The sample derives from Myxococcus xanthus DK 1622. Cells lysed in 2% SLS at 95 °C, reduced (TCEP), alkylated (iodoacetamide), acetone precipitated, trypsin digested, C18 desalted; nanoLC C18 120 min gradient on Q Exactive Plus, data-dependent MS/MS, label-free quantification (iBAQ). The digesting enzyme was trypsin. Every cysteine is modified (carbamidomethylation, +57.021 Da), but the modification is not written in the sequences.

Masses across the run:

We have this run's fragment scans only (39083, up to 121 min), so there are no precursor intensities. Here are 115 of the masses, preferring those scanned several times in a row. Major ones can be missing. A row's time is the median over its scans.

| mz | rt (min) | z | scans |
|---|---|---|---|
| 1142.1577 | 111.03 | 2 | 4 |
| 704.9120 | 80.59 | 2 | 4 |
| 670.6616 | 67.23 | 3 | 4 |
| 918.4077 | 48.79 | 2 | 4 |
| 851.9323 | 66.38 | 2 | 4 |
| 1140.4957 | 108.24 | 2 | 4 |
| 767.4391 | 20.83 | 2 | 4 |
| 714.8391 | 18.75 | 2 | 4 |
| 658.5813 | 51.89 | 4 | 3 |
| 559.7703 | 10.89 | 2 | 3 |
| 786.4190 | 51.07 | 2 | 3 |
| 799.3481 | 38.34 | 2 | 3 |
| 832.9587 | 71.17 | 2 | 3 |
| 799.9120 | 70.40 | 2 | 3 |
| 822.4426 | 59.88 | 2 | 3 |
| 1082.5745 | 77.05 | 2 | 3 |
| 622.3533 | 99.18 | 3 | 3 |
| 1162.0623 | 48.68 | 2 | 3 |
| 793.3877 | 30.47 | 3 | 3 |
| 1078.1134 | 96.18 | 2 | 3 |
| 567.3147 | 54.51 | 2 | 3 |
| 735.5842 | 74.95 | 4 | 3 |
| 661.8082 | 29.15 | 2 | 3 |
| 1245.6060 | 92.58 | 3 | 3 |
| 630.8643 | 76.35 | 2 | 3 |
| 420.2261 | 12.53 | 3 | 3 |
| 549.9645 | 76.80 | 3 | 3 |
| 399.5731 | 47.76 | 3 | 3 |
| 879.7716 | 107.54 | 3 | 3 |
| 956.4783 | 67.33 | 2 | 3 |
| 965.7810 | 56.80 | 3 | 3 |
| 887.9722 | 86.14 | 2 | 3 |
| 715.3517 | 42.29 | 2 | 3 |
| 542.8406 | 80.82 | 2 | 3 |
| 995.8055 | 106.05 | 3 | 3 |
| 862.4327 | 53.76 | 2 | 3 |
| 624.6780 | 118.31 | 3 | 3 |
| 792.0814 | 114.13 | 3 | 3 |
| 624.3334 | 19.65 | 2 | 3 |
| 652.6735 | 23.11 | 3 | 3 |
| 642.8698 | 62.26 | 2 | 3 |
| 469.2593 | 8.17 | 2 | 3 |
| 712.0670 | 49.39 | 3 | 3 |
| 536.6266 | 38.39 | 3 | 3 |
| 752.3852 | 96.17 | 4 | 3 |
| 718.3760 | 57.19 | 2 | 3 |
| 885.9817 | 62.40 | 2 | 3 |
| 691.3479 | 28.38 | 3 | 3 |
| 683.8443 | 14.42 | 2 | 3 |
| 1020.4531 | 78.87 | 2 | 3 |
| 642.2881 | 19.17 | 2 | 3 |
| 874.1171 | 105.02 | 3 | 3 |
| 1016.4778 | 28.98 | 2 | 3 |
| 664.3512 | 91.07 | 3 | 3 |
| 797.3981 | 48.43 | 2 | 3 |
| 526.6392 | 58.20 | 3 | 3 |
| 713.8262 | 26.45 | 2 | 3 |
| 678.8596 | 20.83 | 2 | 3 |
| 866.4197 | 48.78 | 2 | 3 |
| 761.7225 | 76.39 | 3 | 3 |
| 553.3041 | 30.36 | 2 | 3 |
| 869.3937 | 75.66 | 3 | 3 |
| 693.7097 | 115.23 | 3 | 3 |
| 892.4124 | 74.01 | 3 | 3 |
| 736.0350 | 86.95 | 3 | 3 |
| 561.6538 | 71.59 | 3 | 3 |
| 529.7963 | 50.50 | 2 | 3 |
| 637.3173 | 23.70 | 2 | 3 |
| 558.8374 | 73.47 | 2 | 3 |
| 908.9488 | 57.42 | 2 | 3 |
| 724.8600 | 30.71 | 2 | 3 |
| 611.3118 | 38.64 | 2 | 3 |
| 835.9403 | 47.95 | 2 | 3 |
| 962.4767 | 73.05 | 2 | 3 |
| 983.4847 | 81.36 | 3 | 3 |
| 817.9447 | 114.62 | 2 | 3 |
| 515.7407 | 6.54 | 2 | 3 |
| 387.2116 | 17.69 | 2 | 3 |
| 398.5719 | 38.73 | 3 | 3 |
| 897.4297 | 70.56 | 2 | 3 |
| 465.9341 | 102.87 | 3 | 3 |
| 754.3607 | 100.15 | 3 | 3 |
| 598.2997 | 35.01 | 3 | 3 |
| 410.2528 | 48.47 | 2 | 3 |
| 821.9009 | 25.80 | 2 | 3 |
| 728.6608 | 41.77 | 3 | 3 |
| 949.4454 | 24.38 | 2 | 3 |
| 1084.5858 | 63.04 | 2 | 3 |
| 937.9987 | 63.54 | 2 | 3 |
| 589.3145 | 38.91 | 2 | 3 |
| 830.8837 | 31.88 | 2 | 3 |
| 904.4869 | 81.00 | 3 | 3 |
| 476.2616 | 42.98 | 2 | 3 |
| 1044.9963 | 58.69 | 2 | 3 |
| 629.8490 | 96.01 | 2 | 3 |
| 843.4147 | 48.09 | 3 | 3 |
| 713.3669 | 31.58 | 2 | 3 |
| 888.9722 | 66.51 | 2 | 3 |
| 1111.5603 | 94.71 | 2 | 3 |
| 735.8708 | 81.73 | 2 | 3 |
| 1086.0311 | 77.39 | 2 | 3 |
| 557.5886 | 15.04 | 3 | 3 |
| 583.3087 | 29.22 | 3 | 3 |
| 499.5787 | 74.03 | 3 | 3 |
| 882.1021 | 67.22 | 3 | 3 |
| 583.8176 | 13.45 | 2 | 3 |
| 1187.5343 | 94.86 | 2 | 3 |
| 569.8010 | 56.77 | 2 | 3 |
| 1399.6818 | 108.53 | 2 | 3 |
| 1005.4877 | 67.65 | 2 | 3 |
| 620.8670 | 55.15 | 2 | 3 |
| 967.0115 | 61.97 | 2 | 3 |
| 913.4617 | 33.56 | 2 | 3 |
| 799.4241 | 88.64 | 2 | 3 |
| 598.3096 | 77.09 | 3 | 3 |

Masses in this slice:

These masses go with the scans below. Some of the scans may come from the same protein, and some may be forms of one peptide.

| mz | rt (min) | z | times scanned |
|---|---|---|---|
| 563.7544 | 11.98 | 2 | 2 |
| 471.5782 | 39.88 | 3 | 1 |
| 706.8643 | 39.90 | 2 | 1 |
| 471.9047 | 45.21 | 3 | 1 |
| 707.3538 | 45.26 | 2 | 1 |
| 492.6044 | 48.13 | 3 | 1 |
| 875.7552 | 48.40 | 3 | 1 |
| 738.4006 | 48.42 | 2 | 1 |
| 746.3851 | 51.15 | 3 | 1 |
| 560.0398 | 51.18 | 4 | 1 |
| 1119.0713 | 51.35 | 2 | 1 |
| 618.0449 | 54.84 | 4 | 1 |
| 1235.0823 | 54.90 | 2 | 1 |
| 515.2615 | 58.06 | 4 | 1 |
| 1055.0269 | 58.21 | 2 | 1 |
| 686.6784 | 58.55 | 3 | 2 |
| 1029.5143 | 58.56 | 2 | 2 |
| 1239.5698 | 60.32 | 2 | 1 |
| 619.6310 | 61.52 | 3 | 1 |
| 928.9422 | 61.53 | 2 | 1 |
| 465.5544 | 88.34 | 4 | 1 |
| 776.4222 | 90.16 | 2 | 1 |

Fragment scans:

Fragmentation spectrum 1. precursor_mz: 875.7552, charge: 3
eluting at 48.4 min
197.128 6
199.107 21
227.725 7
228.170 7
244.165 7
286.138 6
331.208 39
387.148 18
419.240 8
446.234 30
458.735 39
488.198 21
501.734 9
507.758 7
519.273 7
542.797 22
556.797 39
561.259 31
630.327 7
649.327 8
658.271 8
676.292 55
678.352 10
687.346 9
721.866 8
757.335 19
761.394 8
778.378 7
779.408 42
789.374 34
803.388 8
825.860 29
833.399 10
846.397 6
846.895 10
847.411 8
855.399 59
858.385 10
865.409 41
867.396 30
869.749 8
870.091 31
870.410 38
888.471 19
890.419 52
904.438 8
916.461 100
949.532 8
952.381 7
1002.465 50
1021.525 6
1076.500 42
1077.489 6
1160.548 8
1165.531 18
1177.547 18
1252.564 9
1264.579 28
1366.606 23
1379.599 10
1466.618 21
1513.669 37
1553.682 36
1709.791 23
Proposed sequence: RSSAYLTHPVFNSYHSETEMLR
Estimated probability: 0.99
Labelled peaks: b8 = 916.461, y14^2 = 855.399, y8 = 1002.465, b7 = 779.408, y7 = 865.409, b10^2 = 556.797, b8^2 = 458.735, y12 = 1513.669, precursor-NH3^3 = 870.091, y11 = 1366.606, y14 = 1709.791, a8 = 888.471, y12^2 = 757.335, y9 = 1165.531, y14-NH3^2 = 846.895, b6 = 678.352, y8^2 = 501.734, b12^2 = 687.346, y10 = 1252.564, y5 = 649.327, y7-H2O = 847.411, y3 = 419.240, b14-H2O^2 = 803.388, b13-H2O^2 = 721.866, precursor-H2O^3 = 869.749, b7-H2O = 761.394, b20-H2O^2 = 1160.548, y6 = 778.378, b11^2 = 630.327, PV internal = 197.128, y14-H2O^2 = 846.397

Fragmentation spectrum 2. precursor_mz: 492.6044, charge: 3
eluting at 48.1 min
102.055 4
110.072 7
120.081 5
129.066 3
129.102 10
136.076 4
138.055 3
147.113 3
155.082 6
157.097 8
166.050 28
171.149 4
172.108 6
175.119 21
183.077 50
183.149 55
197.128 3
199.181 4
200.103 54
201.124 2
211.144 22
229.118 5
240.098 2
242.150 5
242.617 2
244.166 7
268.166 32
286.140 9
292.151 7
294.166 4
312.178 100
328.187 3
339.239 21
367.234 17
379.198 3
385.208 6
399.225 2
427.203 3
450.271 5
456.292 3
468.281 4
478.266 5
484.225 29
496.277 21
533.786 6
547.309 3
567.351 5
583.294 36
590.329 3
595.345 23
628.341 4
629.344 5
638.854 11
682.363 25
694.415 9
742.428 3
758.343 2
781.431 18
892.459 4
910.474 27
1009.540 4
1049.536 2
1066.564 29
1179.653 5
Proposed sequence: AQPLGVEVVVGDHR
Estimated probability: 0.99
Labelled peaks: y2 = 312.178, PL-CO internal = 183.149, b2 = 200.103, b2-NH3 = 183.077, y5 = 583.294, PLG internal = 268.166, y4 = 484.225, y10 = 1066.564, y8 = 910.474, y6 = 682.363, PLGVEV internal = 595.345, PL internal = 211.144, PLGVE internal = 496.277, y1 = 175.119, y7 = 781.431, PLGV internal = 367.234, y12^2 = 638.854, GV-CO internal = 129.102, GVE internal = 286.140, GV internal = 157.097, y5^2 = 292.151, immonium H = 110.072, a2 = 172.108, GVEV internal = 385.208, y10^2 = 533.786, y11 = 1179.653, VE internal = 229.118, immonium E = 102.055, y9 = 1009.540, y2-H2O = 294.166, y8-H2O = 892.459, y11^2 = 590.329, y3 = 427.203, VEV internal = 328.187, y10-NH3 = 1049.536, LGVE internal = 399.225, y4^2 = 242.617, VE-CO internal = 201.124

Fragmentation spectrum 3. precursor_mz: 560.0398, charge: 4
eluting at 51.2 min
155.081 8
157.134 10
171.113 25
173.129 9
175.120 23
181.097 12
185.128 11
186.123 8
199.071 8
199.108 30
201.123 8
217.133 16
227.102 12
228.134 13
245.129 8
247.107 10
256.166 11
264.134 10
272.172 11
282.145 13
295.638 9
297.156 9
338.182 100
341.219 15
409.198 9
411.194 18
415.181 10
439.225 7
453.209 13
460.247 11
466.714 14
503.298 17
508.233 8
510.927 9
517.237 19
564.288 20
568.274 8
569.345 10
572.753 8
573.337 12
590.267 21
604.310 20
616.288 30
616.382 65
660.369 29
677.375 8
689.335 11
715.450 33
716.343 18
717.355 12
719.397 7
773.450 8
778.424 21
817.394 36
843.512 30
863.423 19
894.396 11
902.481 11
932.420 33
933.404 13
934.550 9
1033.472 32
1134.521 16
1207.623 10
Proposed sequence: KFVGALVQYPTTDGAVHDYR
Estimated probability: 0.99
Labelled peaks: y2 = 338.182, b6 = 616.382, y7 = 817.394, b7 = 715.450, y8 = 932.420, y9 = 1033.472, b8 = 843.512, y11^2 = 616.288, PT internal = 199.108, AV internal = 171.113, y1 = 175.120, y4 = 590.267, y9^2 = 517.237, y11^3 = 411.194, b5 = 503.298, y10 = 1134.521, LVQ internal = 341.219, y8^2 = 466.714, VQ internal = 228.134, y3 = 453.209, PT-H2O internal = 181.097, y5 = 689.335, AL internal = 185.128, PTTD internal = 415.181, AL-CO internal = 157.134, y4^2 = 295.638, y7^2 = 409.198, y13^3 = 508.233

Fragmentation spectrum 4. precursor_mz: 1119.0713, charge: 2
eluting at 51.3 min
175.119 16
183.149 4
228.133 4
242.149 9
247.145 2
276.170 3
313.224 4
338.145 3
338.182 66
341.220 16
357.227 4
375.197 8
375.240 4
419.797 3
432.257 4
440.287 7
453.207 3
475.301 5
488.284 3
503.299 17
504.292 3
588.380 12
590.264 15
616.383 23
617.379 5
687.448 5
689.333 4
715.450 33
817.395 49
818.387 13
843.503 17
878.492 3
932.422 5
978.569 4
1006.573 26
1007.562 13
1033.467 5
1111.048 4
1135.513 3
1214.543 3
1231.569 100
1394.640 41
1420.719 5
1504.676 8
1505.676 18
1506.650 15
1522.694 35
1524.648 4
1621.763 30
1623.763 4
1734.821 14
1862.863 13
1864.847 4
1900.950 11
The same neutral mass as scan 3, in a different charge state and at about the same time. Shared peaks include scan 3's y1, y2, y3, y4, y5, y7, y8 and y9.
Proposed sequence: KFVGALVQYPTTDGAVHDYR
Estimated probability: 0.99
Labelled peaks: y11 = 1231.569, y2 = 338.182, y7 = 817.395, y12 = 1394.640, y13 = 1522.694, b7 = 715.450, y14 = 1621.763, b9 = 1006.573, b6 = 616.383, y13-NH3 = 1505.676, b5 = 503.299, b8 = 843.503, LVQ internal = 341.220, y1 = 175.119, y4 = 590.264, y15 = 1734.821, GAL internal = 242.149, y13-H2O = 1504.676, y8 = 932.422, a5 = 475.301, y9 = 1033.467, b3-H2O = 357.227, y5 = 689.333, VQ internal = 228.133, b3 = 375.240, b4 = 432.257, y3 = 453.207, y11-NH3 = 1214.543, b2 = 276.170, FV internal = 247.145

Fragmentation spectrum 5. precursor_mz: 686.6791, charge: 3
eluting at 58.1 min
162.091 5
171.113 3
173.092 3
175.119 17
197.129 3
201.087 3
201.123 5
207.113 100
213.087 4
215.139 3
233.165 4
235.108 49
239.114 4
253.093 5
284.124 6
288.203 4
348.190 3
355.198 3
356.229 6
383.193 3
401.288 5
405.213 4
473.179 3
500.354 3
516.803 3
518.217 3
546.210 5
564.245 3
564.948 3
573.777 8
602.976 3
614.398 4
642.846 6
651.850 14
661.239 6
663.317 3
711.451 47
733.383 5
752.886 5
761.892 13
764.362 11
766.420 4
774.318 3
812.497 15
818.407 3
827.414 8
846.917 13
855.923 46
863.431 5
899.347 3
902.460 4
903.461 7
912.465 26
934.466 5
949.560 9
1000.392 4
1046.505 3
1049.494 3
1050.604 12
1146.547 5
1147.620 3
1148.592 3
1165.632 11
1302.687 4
Proposed sequence: SFIGMGYHDTHTPNVILR
Estimated probability: 0.99
Labelled peaks: a2 = 207.113, b2 = 235.108, y6 = 711.451, y15^2 = 855.923, y16^2 = 912.465, y1 = 175.119, y7 = 812.497, y11^2 = 651.850, y15-H2O^2 = 846.917, y13^2 = 761.892, y9 = 1050.604, y10 = 1165.632, y8 = 949.560, y14^2 = 827.414, y16-H2O^2 = 903.461, y6^2 = 356.229, y11-H2O^2 = 642.846, y3 = 401.288, y13-H2O^2 = 752.886, HD internal = 253.093, y12^2 = 733.383, b4 = 405.213, y11 = 1302.687, y2 = 288.203, TH internal = 239.114, y5 = 614.398, b3 = 348.190, IG internal = 171.113, GYHD internal = 473.179, y14-H2O^2 = 818.407, y10-H2O = 1147.620, y9-H2O^2 = 516.803, y4 = 500.354

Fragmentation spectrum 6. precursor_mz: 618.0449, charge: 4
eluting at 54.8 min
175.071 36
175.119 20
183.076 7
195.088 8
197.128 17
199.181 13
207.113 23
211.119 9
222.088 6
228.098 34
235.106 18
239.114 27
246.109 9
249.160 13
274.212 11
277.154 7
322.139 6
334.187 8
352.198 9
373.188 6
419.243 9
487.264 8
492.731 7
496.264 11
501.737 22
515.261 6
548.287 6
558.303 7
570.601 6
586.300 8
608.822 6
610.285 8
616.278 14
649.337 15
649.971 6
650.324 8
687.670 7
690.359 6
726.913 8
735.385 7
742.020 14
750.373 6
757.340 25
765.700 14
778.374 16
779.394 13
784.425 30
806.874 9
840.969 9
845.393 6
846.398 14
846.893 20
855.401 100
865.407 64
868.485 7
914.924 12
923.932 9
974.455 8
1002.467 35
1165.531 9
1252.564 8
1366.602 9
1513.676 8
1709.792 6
Against scan 1, the neutral mass is about 156.09 Da lighter. The peaks in common include that scan's y8^2, y9, y10, y11, y12, y12^2, y14 and y14^2.
Proposed sequence: SSAYLTHPVFNSYHSETEMLR
Estimated probability: 0.99
Labelled peaks: y14^2 = 855.401, y7 = 865.407, b2 = 175.071, y8 = 1002.467, b3-H2O = 228.098, TH internal = 239.114, y12^2 = 757.340, AY-CO internal = 207.113, y8^2 = 501.737, y1 = 175.119, y14-NH3^2 = 846.893, AY internal = 235.106, PV internal = 197.128, y6 = 778.374, y5 = 649.337, b15^2 = 846.398, y19^3 = 765.700, y18^3 = 742.020, YL-CO internal = 249.160, y15-H2O^2 = 914.924, y15^2 = 923.932, LTH internal = 352.198, y13^2 = 806.874, y11 = 1366.602, y9 = 1165.531, y3 = 419.243, TH-CO internal = 211.119, b3 = 246.109, y12 = 1513.676, y10 = 1252.564, y16^2 = 974.455, HPV internal = 334.187, y8-H2O^2 = 492.731, YL internal = 277.154, y17^3 = 687.670, y16^3 = 649.971, SAY internal = 322.139, y14 = 1709.792, YLTH internal = 515.261, y14^3 = 570.601, y4 = 548.287

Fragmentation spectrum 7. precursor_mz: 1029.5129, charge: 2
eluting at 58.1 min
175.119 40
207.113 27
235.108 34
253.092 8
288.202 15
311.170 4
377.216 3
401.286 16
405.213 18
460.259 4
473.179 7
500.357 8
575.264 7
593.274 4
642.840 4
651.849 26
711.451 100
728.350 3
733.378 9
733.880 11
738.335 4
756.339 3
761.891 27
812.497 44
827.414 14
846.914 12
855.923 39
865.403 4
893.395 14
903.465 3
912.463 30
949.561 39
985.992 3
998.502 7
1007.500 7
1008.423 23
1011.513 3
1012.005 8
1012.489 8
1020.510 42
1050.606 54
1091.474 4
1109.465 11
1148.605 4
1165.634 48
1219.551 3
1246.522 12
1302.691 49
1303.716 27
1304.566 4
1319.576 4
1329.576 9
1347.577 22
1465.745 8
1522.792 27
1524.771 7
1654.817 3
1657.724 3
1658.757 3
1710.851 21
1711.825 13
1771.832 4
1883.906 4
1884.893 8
Same neutral mass as scan 5, at another charge and at about the same time. The peaks in common include that scan's y10, y11, y11^2, y12^2, y13^2, y14^2, y15^2 and y16^2.
Proposed sequence: SFIGMGYHDTHTPNVILR
Estimated probability: 0.99
Labelled peaks: y6 = 711.451, y9 = 1050.606, y11 = 1302.691, y10 = 1165.634, y7 = 812.497, precursor-H2O^2 = 1020.510, y1 = 175.119, y15^2 = 855.923, y8 = 949.561, b2 = 235.108, y16^2 = 912.463, y13^2 = 761.891, a2 = 207.113, y13 = 1522.792, y11^2 = 651.849, b9 = 1008.423, b12 = 1347.577, y15 = 1710.851, b4 = 405.213, y3 = 401.286, y2 = 288.202, y14^2 = 827.414, b8 = 893.395, b11 = 1246.522, y15-H2O^2 = 846.914, y12^2 M+1 = 733.880, b10 = 1109.465, b12-H2O = 1329.576, y12^2 = 733.378, y12 = 1465.745, HD internal = 253.092, b17 M+1 = 1884.893, y4 = 500.357, b6-H2O = 575.264, GYHD internal = 473.179, a8 = 865.403, y11-H2O^2 = 642.840, b17 = 1883.906, y10-NH3 = 1148.605, b6 = 593.274, PNV internal = 311.170, b10-H2O = 1091.474, b7-H2O = 738.335, a12 = 1319.576, y16-H2O^2 = 903.465, b7 = 756.339, a4 = 377.216, y17^2 = 985.992, b15 = 1657.724

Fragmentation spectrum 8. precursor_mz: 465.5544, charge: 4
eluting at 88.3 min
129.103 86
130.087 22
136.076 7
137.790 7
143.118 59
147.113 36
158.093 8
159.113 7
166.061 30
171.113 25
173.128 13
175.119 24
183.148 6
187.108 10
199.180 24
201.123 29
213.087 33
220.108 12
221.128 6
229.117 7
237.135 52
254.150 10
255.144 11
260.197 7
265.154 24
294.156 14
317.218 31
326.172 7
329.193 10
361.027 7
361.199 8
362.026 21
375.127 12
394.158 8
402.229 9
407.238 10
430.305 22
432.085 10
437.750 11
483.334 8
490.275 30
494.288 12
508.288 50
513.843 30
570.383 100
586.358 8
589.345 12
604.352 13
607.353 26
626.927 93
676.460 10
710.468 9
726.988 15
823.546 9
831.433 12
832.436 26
Proposed sequence: VHGLTVLLARGLAKLGLK
Estimated probability: 0.99
Labelled peaks: y11^2 = 570.383, y12^2 = 626.927, y1-H2O = 129.103, GL-CO internal = 143.118, b2 = 237.135, b5 = 508.288, y1 = 147.113, y3 = 317.218, b5-H2O = 490.275, y10^2 = 513.843, TV internal = 201.123, b6 = 607.353, GL internal = 171.113, y1-NH3 = 130.087, y4 = 430.305, y14^2 = 726.988, b3 = 294.156, TV-CO internal = 173.128, b6-H2O = 589.345, y13^2 = 676.460, b4 = 407.238, y2 = 260.197, y3^2 = 159.113

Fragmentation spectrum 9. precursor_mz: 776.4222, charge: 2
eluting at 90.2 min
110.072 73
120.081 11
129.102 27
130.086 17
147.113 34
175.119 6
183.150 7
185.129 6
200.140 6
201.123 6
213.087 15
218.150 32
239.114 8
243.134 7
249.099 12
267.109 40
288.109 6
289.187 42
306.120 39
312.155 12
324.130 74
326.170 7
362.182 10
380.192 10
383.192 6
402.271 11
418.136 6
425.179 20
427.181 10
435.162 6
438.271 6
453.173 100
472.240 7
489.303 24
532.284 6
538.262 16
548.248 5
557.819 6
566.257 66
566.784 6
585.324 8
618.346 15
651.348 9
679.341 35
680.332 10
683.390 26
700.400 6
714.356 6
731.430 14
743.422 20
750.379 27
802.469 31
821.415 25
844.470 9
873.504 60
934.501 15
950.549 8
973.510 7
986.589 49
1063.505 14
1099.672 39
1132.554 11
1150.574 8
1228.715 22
Proposed sequence: GEHELLAALESIAAK
Estimated probability: 0.99
Labelled peaks: b4 = 453.173, b3 = 324.130, immonium H = 110.072, b5 = 566.257, y9 = 873.504, y10 = 986.589, y3 = 289.187, EH internal = 267.109, y11 = 1099.672, b3-H2O = 306.120, b6 = 679.341, y1 = 147.113, y2 = 218.150, y8 = 802.469, b7 = 750.379, y1-H2O = 129.102, y13^2 = 683.390, b8 = 821.415, y5 = 489.303, y12 = 1228.715, a4 = 425.179, y1-NH3 = 130.086, a5 = 538.262, y6 = 618.346, b9 = 934.501, y7 = 731.430, EH-H2O internal = 249.099, y4 = 402.271, b11-H2O = 1132.554, HEL-H2O internal = 362.182, HEL internal = 380.192, a6 = 651.348, b11 = 1150.574, EH-CO internal = 239.114, EL internal = 243.134, b11-H2O^2 = 566.784, y2-NH3 = 201.123, y2-H2O = 200.140, b4-H2O = 435.162, LA internal = 185.129, b5-H2O = 548.248

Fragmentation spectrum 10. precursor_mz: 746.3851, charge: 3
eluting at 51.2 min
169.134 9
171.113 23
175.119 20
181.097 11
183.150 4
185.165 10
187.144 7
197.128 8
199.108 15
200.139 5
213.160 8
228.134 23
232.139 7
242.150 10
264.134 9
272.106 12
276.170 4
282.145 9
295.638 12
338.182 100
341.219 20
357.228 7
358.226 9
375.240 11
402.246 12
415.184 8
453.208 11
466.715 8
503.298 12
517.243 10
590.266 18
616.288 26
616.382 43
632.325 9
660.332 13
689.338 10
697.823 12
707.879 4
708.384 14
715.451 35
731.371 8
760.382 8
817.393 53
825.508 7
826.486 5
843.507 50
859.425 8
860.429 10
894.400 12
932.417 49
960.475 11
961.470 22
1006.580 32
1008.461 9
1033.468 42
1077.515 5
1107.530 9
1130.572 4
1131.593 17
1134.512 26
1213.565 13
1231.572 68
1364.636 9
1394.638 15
Same neutral mass as scan 3, in a different charge state and at about the same time. The peaks in common include that scan's y5, y7, y8, y8^2, y9, y9^2, y10 and y11^2.
Proposed sequence: KFVGALVQYPTTDGAVHDYR
Estimated probability: 0.99
Labelled peaks: y2 = 338.182, y11 = 1231.572, y7 = 817.393, b8 = 843.507, y8 = 932.417, b6 = 616.382, y9 = 1033.468, b7 = 715.451, b9 = 1006.580, y10 = 1134.512, y11^2 = 616.288, VQ internal = 228.134, AV internal = 171.113, LVQ internal = 341.219, y1 = 175.119, y4 = 590.266, PT internal = 199.108, y12 = 1394.638, y11-H2O = 1213.565, y4^2 = 295.638, y12^2 = 697.823, b5 = 503.298, b3 = 375.240, PT-H2O internal = 181.097, y3 = 453.208, GAL internal = 242.150, LV-CO internal = 185.165, y5 = 689.338, y9^2 = 517.243, b7^2 = 358.226, PTTD internal = 415.184, y6 = 760.382, LV internal = 213.160, y15-NH3^2 = 859.425, y8^2 = 466.715, b8-H2O = 825.508, b3-H2O = 357.228, VQ-CO internal = 200.139, b8-NH3 = 826.486, b2 = 276.170

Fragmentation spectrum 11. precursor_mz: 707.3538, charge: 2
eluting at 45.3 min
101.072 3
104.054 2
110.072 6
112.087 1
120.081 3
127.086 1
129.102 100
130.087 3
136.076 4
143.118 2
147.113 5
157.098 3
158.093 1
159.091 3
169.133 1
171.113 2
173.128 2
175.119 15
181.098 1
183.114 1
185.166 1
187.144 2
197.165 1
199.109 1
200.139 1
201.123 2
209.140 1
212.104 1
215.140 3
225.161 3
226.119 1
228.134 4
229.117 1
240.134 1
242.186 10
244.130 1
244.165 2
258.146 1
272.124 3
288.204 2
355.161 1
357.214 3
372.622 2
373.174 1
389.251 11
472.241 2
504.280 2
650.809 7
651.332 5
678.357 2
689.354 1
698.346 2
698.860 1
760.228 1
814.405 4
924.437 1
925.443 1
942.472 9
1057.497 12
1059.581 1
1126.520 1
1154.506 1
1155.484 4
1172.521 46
Proposed sequence: LKN[+0.9840]DQYFDTLR
Estimated probability: 0.99
Labelled peaks: y9 = 1172.521, y1 = 175.119, y8 = 1057.497, y3 = 389.251, b2 = 242.186, y7 = 942.472, y10^2 = 650.809, y6 = 814.405, immonium Y = 136.076, y9-NH3 = 1155.484, b3 = 357.214, immonium F = 120.081, immonium Q = 101.072, TL internal = 215.140, b2-NH3 = 225.161, TL-CO internal = 187.144, b4 = 472.241, y2 = 288.204, precursor-H2O^2 = 698.346, y4 = 504.280, y9-H2O = 1154.506, y7-NH3 = 925.443, y1-NH3 = 158.093, KN[+0.9840] internal = 244.130, b6-H2O^2 = 373.174, b9 = 1126.520, immonium R-NH3 = 112.087

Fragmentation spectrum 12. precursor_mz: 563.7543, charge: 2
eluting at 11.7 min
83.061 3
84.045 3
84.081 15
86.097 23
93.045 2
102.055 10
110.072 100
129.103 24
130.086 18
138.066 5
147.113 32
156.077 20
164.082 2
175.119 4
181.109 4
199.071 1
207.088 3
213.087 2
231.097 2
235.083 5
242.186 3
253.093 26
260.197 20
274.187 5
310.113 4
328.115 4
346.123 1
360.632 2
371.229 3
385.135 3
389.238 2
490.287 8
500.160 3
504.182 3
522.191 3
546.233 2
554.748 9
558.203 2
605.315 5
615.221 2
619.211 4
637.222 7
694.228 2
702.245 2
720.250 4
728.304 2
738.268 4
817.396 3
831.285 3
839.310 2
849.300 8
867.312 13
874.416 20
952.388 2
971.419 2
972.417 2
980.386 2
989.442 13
Proposed sequence: HN[+0.9840]GPDDTELK
Estimated probability: 0.99
Labelled peaks: immonium H = 110.072, y1 = 147.113, b2 = 253.093, y1-H2O = 129.103, immonium L/I = 86.097, y2 = 260.197, y8 = 874.416, y1-NH3 = 130.086, immonium K-NH3 = 84.081, y9 = 989.442, b8 = 867.312, immonium E = 102.055, precursor-H2O^2 = 554.748, b8-H2O = 849.300, y4 = 490.287, b6 = 637.222, b2-H2O = 235.083, y5 = 605.315, PDD internal = 328.115, b3 = 310.113, b7-H2O = 720.250, b7 = 738.268, b6-H2O = 619.211, y2-H2O = 242.186, y3-H2O = 371.229, y7 = 817.396, immonium E-H2O = 84.045, N[+0.9840]GPD internal = 385.135, b5 = 522.191, b5-H2O = 504.182, TE internal = 231.097, y9-NH3 = 972.417, y3 = 389.238, b7-H2O^2 = 360.632, b9 = 980.386, PD internal = 213.087, PDDTE internal = 558.203, DTE internal = 346.123

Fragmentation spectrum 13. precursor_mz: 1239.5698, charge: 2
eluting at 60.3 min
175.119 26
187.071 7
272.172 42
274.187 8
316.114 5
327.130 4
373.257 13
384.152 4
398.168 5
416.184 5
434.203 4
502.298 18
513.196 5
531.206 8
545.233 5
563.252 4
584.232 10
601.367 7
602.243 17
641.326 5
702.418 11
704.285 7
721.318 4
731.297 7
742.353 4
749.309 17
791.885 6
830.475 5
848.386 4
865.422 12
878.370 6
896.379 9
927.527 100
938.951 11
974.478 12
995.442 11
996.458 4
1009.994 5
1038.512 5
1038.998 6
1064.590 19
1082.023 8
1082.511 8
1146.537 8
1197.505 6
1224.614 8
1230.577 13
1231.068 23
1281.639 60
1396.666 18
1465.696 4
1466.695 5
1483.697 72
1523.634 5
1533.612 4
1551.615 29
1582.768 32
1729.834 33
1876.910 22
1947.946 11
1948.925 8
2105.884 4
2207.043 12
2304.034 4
Proposed sequence: GEESGAAFFVSDGCHPQTVEVVR
Estimated probability: 0.99
Labelled peaks: y8 = 927.527, y13 = 1483.697, y11 = 1281.639, y15 = 1729.834, y14 = 1582.768, b15 = 1551.615, y1 = 175.119, precursor-NH3^2 = 1231.068, y16 = 1876.910, y9 = 1064.590, y4 = 502.298, y12 = 1396.666, b8 = 749.309, b7 = 602.243, y3 = 373.257, precursor-H2O^2 = 1230.577, y17^2 = 974.478, y15^2 = 865.422, y16^2 = 938.951, b10 = 995.442, y6 = 702.418, y17 = 1947.946, b7-H2O = 584.232, b9 = 896.379, y10 = 1224.614, b6 = 531.206, y2 = 274.187, y21^2 = 1146.537, y20^2 = 1082.023, b2 = 187.071, b8-H2O = 731.297, y5 = 601.367, b9-H2O = 878.370, b12 = 1197.505, y14^2 = 791.885, b6-H2O = 513.196, y7 = 830.475, y18^2 = 1009.994, y11^2 = 641.326, b3 = 316.114, y13-H2O M+1 = 1466.695, y19^2 = 1038.512, b22 = 2304.034, b15-H2O = 1533.612, a8 = 721.318, y13^2 = 742.353, y13-H2O = 1465.696, b20 = 2105.884

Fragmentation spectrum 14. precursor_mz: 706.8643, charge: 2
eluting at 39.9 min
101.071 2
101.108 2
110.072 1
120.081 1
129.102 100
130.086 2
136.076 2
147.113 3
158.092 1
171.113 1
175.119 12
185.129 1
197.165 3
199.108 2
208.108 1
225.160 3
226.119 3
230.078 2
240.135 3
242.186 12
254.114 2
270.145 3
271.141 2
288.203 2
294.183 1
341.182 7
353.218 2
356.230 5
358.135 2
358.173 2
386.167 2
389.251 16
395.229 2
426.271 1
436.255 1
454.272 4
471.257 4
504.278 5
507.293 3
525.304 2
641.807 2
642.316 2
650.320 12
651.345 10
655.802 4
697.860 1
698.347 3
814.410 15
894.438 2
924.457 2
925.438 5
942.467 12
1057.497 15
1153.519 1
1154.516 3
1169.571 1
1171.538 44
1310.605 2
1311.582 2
Against scan 11, the neutral mass is about 0.98 Da lighter. Shared peaks include that scan's b2, y1, y2, y3, y4, y6, y7 and y8. Shifted by that mass, divided by the ion's charge: that scan's b3 to 356.230, b4 to 471.257, y9 to 1171.538, y10^2 to 650.320.
Proposed sequence: LKNDQYFDTLR
Estimated probability: 0.99
Labelled peaks: y9 = 1171.538, y3 = 389.251, y8 = 1057.497, y6 = 814.410, b2 = 242.186, y1 = 175.119, y7 = 942.467, y10^2 = 650.320, y5 = 651.345, y4 = 504.278, b3 = 356.230, y7-NH3 = 925.438, b4 = 471.257, b2-NH3 = 225.160, y9-NH3 = 1154.516, precursor-NH3^2 = 698.347, y2 = 288.203, NDQ internal = 358.135, y7-H2O = 924.457, immonium Y = 136.076, immonium Q = 101.071, immonium K = 101.108, KND internal = 358.173, y10-NH3^2 = 641.807, ND internal = 230.078, immonium F = 120.081, y9-H2O = 1153.519, y1-NH3 = 158.092, precursor-H2O^2 = 697.860

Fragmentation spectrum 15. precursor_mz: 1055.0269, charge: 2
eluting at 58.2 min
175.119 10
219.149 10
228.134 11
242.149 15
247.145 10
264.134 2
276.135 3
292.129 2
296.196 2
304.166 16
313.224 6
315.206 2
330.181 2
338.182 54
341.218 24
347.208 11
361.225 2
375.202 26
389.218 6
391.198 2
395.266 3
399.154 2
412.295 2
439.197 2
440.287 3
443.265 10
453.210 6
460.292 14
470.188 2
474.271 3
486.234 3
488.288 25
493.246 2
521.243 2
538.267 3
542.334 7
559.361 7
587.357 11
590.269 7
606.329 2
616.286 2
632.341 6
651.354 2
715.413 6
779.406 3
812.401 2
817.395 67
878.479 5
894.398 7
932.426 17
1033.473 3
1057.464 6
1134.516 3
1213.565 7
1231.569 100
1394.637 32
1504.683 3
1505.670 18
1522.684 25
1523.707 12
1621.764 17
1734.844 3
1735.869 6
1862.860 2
Compared with scan 4, the neutral mass is about 128.09 Da lighter. Recurring here: scan 4's y7, y8, y9, y11, y12, y13, y14 and y15. Shifted by that mass: scan 4's b3 to 247.145 (b2 here), b4 to 304.166 (b3 here), b5 to 375.202 (b4 here), b6 to 488.288 (b5 here), b7 to 587.357 (b6 here).
Proposed sequence: FVGALVQYPTTDGAVHDYR
Estimated probability: 0.99
Labelled peaks: y11 = 1231.569, y7 = 817.395, y2 = 338.182, y12 = 1394.637, b4 = 375.202, b5 = 488.288, y13 = 1522.684, LVQ internal = 341.218, y13-NH3 = 1505.670, y8 = 932.426, y14 = 1621.764, b3 = 304.166, GAL internal = 242.149, a5 = 460.292, b6 = 587.357, VQ internal = 228.134, a4 = 347.208, b2 = 247.145, y1 = 175.119, a2 = 219.149, y11-H2O = 1213.565, a6 = 559.361, y4 = 590.269, y3 = 453.210, b7 = 715.413, b8 = 878.479, y10 = 1134.516, y15 = 1734.844, y13-H2O = 1504.683, y9 = 1033.473, QY-CO internal = 264.134, y11^2 = 616.286, VQY internal = 391.198, QY internal = 292.129

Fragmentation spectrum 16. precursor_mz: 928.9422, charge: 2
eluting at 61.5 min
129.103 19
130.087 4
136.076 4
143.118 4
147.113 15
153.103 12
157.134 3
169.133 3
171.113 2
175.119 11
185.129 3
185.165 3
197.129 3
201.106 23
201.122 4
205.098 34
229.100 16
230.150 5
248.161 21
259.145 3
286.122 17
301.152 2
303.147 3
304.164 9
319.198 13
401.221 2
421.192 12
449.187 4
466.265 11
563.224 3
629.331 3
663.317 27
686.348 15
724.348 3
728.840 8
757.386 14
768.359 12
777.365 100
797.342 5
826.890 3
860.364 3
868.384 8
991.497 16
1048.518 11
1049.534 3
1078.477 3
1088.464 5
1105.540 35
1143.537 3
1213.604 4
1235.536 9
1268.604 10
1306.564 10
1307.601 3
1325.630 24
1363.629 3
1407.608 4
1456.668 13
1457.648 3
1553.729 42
Proposed sequence: FGVPMGYGGPHAGYFATK
Estimated probability: 0.99
Labelled peaks: y15^2 = 777.365, y15 = 1553.729, y11 = 1105.540, b2 = 205.098, y13^2 = 663.317, y13 = 1325.630, PM-CO internal = 201.106, y2 = 248.161, y1-H2O = 129.103, PMG internal = 286.122, PM internal = 229.100, y9 = 991.497, y6 = 686.348, y1 = 147.113, y7 = 757.386, y3 = 319.198, y14 = 1456.668, y15-H2O^2 = 768.359, y4 = 466.265, y10 = 1048.518, y12 = 1268.604, b3 = 304.164, y14^2 = 728.840, y2-H2O = 230.150, y1-NH3 = 130.087, immonium Y = 136.076, PMGY internal = 449.187, VP internal = 197.129, y16^2 = 826.890, y13-H2O = 1307.601, PMGYGG internal = 563.224, VP-CO internal = 169.133, y5 = 629.331, b4 = 401.221

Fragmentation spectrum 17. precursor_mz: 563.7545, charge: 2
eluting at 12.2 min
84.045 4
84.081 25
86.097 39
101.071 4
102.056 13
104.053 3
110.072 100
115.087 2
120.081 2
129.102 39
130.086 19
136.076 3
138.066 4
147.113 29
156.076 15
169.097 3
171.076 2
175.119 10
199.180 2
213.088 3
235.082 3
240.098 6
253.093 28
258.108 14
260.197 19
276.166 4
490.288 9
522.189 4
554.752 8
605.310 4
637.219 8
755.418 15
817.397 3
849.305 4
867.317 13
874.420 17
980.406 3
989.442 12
The same precursor as scan 12. Recurring here: scan 12's b9, y1, y2, y4, y5, y7, y8 and y9.
Proposed sequence: HN[+0.9840]GPDDTELK
Estimated probability: 0.99
Labelled peaks: immonium H = 110.072, y1-H2O = 129.102, immonium L/I = 86.097, y1 = 147.113, b2 = 253.093, immonium K-NH3 = 84.081, y2 = 260.197, y1-NH3 = 130.086, y8 = 874.420, b8 = 867.317, immonium E = 102.056, y9 = 989.442, y4 = 490.288, precursor-H2O^2 = 554.752, b6 = 637.219, y5 = 605.310, b5 = 522.189, immonium E-H2O = 84.045, b8-H2O = 849.305, b2-H2O = 235.082, PD internal = 213.088, b9 = 980.406, y7 = 817.397

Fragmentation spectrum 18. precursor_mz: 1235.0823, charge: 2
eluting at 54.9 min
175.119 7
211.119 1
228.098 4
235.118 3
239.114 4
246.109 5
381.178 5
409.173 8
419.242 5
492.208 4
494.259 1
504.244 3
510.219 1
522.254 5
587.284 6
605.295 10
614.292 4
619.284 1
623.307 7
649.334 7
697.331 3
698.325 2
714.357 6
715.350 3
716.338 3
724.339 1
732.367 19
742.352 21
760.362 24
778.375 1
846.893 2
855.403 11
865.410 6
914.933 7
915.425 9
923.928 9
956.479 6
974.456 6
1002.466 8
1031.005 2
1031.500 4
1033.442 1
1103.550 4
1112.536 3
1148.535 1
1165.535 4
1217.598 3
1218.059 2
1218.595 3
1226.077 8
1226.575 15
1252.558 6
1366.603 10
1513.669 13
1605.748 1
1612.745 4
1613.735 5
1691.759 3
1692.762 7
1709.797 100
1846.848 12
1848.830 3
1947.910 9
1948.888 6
The same neutral mass as scan 6, in a different charge state and at about the same time. Shared peaks include scan 6's y9, y10, y11, y12, y14, y14^2, y15^2 and y16^2.
Proposed sequence: SSAYLTHPVFNSYHSETEMLR
Estimated probability: 0.99
Labelled peaks: y14 = 1709.797, b7 = 760.362, b7-H2O = 742.352, a7 = 732.367, precursor-NH3^2 = 1226.575, y12 = 1513.669, y15 = 1846.848, y14^2 = 855.403, b6-H2O = 605.295, y11 = 1366.603, y15^2 = 923.928, y15-NH3^2 = 915.425, y16 = 1947.910, b4 = 409.173, precursor-H2O^2 = 1226.077, y8 = 1002.466, y1 = 175.119, b6 = 623.307, y15-H2O^2 = 914.933, y14-NH3 = 1692.762, y5 = 649.334, y16^2 = 974.456, y7 = 865.410, b9 = 956.479, y10 = 1252.558, y3 = 419.242, b3 = 246.109, a4 = 381.178, b5 = 522.254, y13 M+1 = 1613.735, b3-H2O = 228.098, y17^2 M+1 = 1031.500, y13 = 1612.745, b10 = 1103.550, y9 = 1165.535, TH internal = 239.114, b11 M+1 = 1218.595, b11 = 1217.598, HP internal = 235.118, y18^2 = 1112.536, b15 = 1691.759, b5-H2O = 504.244, y17^2 = 1031.005, y14-NH3^2 = 846.893, TH-CO internal = 211.119, a5 = 494.259, y6 = 778.375

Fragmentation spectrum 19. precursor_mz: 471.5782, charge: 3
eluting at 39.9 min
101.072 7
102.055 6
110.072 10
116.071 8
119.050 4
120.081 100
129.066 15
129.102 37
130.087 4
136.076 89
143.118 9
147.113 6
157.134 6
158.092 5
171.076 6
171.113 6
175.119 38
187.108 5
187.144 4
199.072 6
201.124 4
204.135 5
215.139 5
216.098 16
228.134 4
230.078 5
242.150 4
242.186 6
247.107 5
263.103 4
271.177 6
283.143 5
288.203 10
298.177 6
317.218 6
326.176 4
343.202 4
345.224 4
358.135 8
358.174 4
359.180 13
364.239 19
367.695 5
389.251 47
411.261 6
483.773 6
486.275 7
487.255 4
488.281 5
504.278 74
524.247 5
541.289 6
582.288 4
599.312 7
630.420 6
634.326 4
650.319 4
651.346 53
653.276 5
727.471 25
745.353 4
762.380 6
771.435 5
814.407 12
Same neutral mass as scan 14, in a different charge state and at about the same time. Shared peaks include scan 14's b2, y1, y2, y3, y4, y5, y6 and y10^2.
Proposed sequence: LKNDQYFDTLR
Estimated probability: 0.99
Labelled peaks: immonium F = 120.081, immonium Y = 136.076, y4 = 504.278, y5 = 651.346, y3 = 389.251, y1 = 175.119, y6 = 814.407, y2 = 288.203, NDQ internal = 358.135, b5 = 599.312, immonium Q = 101.072, b2 = 242.186, b6 = 762.380, y2-NH3 = 271.177, TL internal = 215.139, ND internal = 230.078, y1-NH3 = 158.092, b6-NH3 = 745.353, KND internal = 358.174, y5^2 = 326.176, b5-NH3 = 582.288, FD internal = 263.103, y10^2 = 650.319, TL-CO internal = 187.144, y4-NH3 = 487.255

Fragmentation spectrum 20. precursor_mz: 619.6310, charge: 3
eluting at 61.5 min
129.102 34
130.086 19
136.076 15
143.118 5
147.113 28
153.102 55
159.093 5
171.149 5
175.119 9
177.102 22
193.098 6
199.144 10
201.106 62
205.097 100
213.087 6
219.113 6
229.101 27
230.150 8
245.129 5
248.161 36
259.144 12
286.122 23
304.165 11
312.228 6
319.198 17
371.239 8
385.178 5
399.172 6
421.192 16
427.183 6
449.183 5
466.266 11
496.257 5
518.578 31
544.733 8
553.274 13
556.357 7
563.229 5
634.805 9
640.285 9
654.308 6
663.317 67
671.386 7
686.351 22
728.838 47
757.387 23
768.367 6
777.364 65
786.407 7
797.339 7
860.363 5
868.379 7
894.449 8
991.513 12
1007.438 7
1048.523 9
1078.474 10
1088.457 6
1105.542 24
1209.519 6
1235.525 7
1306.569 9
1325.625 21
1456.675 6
Same neutral mass as scan 16, in a different charge state and at about the same time. The peaks in common include that scan's y7, y10, y11, y13, y13^2, y14, y14^2 and y15^2.
Proposed sequence: FGVPMGYGGPHAGYFATK
Estimated probability: 0.99
Labelled peaks: b2 = 205.097, y13^2 = 663.317, y15^2 = 777.364, PM-CO internal = 201.106, y14^2 = 728.838, y2 = 248.161, y1-H2O = 129.102, y15^3 = 518.578, y1 = 147.113, PM internal = 229.101, y11 = 1105.542, y7 = 757.387, PMG internal = 286.122, a2 = 177.102, y6 = 686.351, y13 = 1325.625, y1-NH3 = 130.086, y3 = 319.198, immonium Y = 136.076, y11^2 = 553.274, b3 = 304.165, y4 = 466.266, y10 = 1048.523, y12^2 = 634.805, y8 = 894.449, y2-H2O = 230.150, y13-H2O^2 = 654.308, FA internal = 219.113, y14 = 1456.675, PMGY internal = 449.183, y9^2 = 496.257, PMGYGG internal = 563.229

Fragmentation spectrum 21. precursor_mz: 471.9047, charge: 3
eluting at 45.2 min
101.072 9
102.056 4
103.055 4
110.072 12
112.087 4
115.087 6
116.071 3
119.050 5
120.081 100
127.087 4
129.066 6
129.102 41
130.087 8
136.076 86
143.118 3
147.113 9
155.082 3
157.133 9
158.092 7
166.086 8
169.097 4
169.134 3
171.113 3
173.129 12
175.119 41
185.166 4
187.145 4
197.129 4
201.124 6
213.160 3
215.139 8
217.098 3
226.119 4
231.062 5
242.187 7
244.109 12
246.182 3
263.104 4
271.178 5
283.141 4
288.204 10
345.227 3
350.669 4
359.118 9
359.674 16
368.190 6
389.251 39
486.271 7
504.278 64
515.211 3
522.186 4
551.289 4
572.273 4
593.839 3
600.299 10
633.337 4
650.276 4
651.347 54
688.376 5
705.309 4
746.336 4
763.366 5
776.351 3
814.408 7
The same neutral mass as scan 11, in a different charge state and at about the same time. Recurring here: that scan's b2, y1, y2, y3, y4 and y6.
Proposed sequence: LKN[+0.9840]DQYFDTLR
Estimated probability: 0.95
Labelled peaks: immonium F = 120.081, immonium Y = 136.076, y4 = 504.278, y5 = 651.347, y1 = 175.119, y3 = 389.251, b5 = 600.299, y2 = 288.204, N[+0.9840]DQ internal = 359.118, immonium Q = 101.072, TL internal = 215.139, y6 = 814.408, b2 = 242.187, y4-H2O = 486.271, y1-NH3 = 158.092, b6 = 763.366, y2-NH3 = 271.178, N[+0.9840]D internal = 231.062, immonium R-NH3 = 112.087, N[+0.9840]DQY internal = 522.186, TL-CO internal = 187.145, FD internal = 263.104, TL-H2O internal = 197.129, b6-NH3 = 746.336, y5-H2O = 633.337

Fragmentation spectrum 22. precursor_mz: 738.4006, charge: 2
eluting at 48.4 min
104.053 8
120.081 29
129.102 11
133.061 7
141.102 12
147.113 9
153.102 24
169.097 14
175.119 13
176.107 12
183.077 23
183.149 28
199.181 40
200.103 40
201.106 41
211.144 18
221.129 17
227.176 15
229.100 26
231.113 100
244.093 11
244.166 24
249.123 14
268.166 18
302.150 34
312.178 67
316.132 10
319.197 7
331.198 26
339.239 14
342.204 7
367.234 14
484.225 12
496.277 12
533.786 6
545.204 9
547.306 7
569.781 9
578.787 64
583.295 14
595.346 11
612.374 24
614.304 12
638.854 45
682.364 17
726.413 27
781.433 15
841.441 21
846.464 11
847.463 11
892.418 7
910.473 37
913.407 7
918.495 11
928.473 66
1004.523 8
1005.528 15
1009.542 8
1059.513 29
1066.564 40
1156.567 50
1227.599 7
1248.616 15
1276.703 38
Same neutral mass as scan 2, at another charge and at about the same time. Shared peaks include that scan's y5, y6, y7, y8, y9, y10, y10^2 and y12^2.
Proposed sequence: AQPLGVEVVVGDHR
Estimated probability: 0.99
Labelled peaks: y2 = 312.178, y12^2 = 638.854, y10 = 1066.564, b2 = 200.103, y12 = 1276.703, y8 = 910.473, b2-NH3 = 183.077, PLG internal = 268.166, y6 = 682.364, y7 = 781.433, PLGV internal = 367.234, y5 = 583.295, y1 = 175.119, y4 = 484.225, PLGVE internal = 496.277, PLGVEV internal = 595.346, y9 = 1009.542, y10^2 = 533.786

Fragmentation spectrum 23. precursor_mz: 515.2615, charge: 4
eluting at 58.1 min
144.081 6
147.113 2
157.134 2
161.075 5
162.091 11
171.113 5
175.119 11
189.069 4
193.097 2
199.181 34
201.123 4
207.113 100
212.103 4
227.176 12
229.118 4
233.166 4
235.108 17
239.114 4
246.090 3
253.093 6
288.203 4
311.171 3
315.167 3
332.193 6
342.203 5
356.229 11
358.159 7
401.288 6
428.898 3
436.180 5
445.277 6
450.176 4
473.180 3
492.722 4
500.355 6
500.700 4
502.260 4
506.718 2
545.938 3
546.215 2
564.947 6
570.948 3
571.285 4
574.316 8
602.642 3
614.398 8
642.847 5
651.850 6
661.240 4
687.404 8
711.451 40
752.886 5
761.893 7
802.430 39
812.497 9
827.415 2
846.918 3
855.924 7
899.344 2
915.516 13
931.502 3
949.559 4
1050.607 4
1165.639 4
Same neutral mass as scan 5, in a different charge state and at about the same time. The peaks in common include scan 5's y7, y8, y9, y10, y11^2, y13^2, y14^2 and y15^2.
Proposed sequence: SFIGMGYHDTHTPNVILR
Estimated probability: 0.99
Labelled peaks: a2 = 207.113, y6 = 711.451, b2 = 235.108, y6^2 = 356.229, y1 = 175.119, y7 = 812.497, y5 = 614.398, y10-H2O^2 = 574.316, y15^2 = 855.924, y13^2 = 761.893, y3 = 401.288, y11^2 = 651.850, y4 = 500.355, HD internal = 253.093, y13-H2O^2 = 752.886, GM-CO internal = 161.075, y11-H2O^2 = 642.847, IG internal = 171.113, y15^3 M+1 = 571.285, PN internal = 212.103, TH internal = 239.114, y8 = 949.559, y2 = 288.203, GM internal = 189.069, y10 = 1165.639, y9 = 1050.607, PNV internal = 311.171, y15-H2O^2 = 846.918, GYHD internal = 473.180, y15^3 = 570.948, GMG internal = 246.090, y14^2 = 827.415
Apparently also in the isolation window: ILDLELNAK, 2+, precursor 514.80. Ions: y1 = 147.113, b2 = 227.176, y3 = 332.193, b3 = 342.203, y4 = 445.277, y6 = 687.404, y7 = 802.430, y8 = 915.516

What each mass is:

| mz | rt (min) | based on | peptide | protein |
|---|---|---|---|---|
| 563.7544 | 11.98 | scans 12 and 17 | HN[+0.9840]GPDDTELK | gcvP |
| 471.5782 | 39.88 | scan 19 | LKNDQYFDTLR | gcvP |
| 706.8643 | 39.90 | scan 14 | LKNDQYFDTLR | gcvP |
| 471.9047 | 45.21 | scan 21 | LKN[+0.9840]DQYFDTLR | gcvP |
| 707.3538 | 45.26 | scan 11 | LKN[+0.9840]DQYFDTLR | gcvP |
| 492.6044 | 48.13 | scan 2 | AQPLGVEVVVGDHR | gcvP |
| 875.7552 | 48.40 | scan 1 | RSSAYLTHPVFNSYHSETEMLR | gcvP |
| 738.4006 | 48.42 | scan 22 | AQPLGVEVVVGDHR | gcvP |
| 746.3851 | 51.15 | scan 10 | KFVGALVQYPTTDGAVHDYR | gcvP |
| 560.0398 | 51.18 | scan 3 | KFVGALVQYPTTDGAVHDYR | gcvP |
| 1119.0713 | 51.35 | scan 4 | KFVGALVQYPTTDGAVHDYR | gcvP |
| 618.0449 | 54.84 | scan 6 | SSAYLTHPVFNSYHSETEMLR | gcvP |
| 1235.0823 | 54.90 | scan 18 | SSAYLTHPVFNSYHSETEMLR | gcvP |
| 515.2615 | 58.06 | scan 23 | SFIGMGYHDTHTPNVILR | gcvP |
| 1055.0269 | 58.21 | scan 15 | FVGALVQYPTTDGAVHDYR | gcvP |
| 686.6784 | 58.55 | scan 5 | SFIGMGYHDTHTPNVILR | gcvP |
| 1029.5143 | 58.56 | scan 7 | SFIGMGYHDTHTPNVILR | gcvP |
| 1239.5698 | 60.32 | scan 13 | GEESGAAFFVSDGCHPQTVEVVR | gcvP |
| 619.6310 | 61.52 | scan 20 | FGVPMGYGGPHAGYFATK | gcvP |
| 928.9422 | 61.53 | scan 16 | FGVPMGYGGPHAGYFATK | gcvP |
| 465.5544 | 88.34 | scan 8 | VHGLTVLLARGLAKLGLK | gcvP |
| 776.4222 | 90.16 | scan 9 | GEHELLAALESIAAK | gcvP |

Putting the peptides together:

- Scans 1, 2, 3, 4, 5, 6, 7, 8, 9, 10, 11, 12, 13, 14, 15, 16, 17, 18, 19, 20, 21, 22 and 23: 12 peptides of Glycine dehydrogenase (decarboxylating) (gcvP, Q1D7X2). These scans cover residues 15-24, 60-74, 80-97, 165-187, 190-203, 211-230, 273-290, 364-392 and 472-493 of its 971 residues.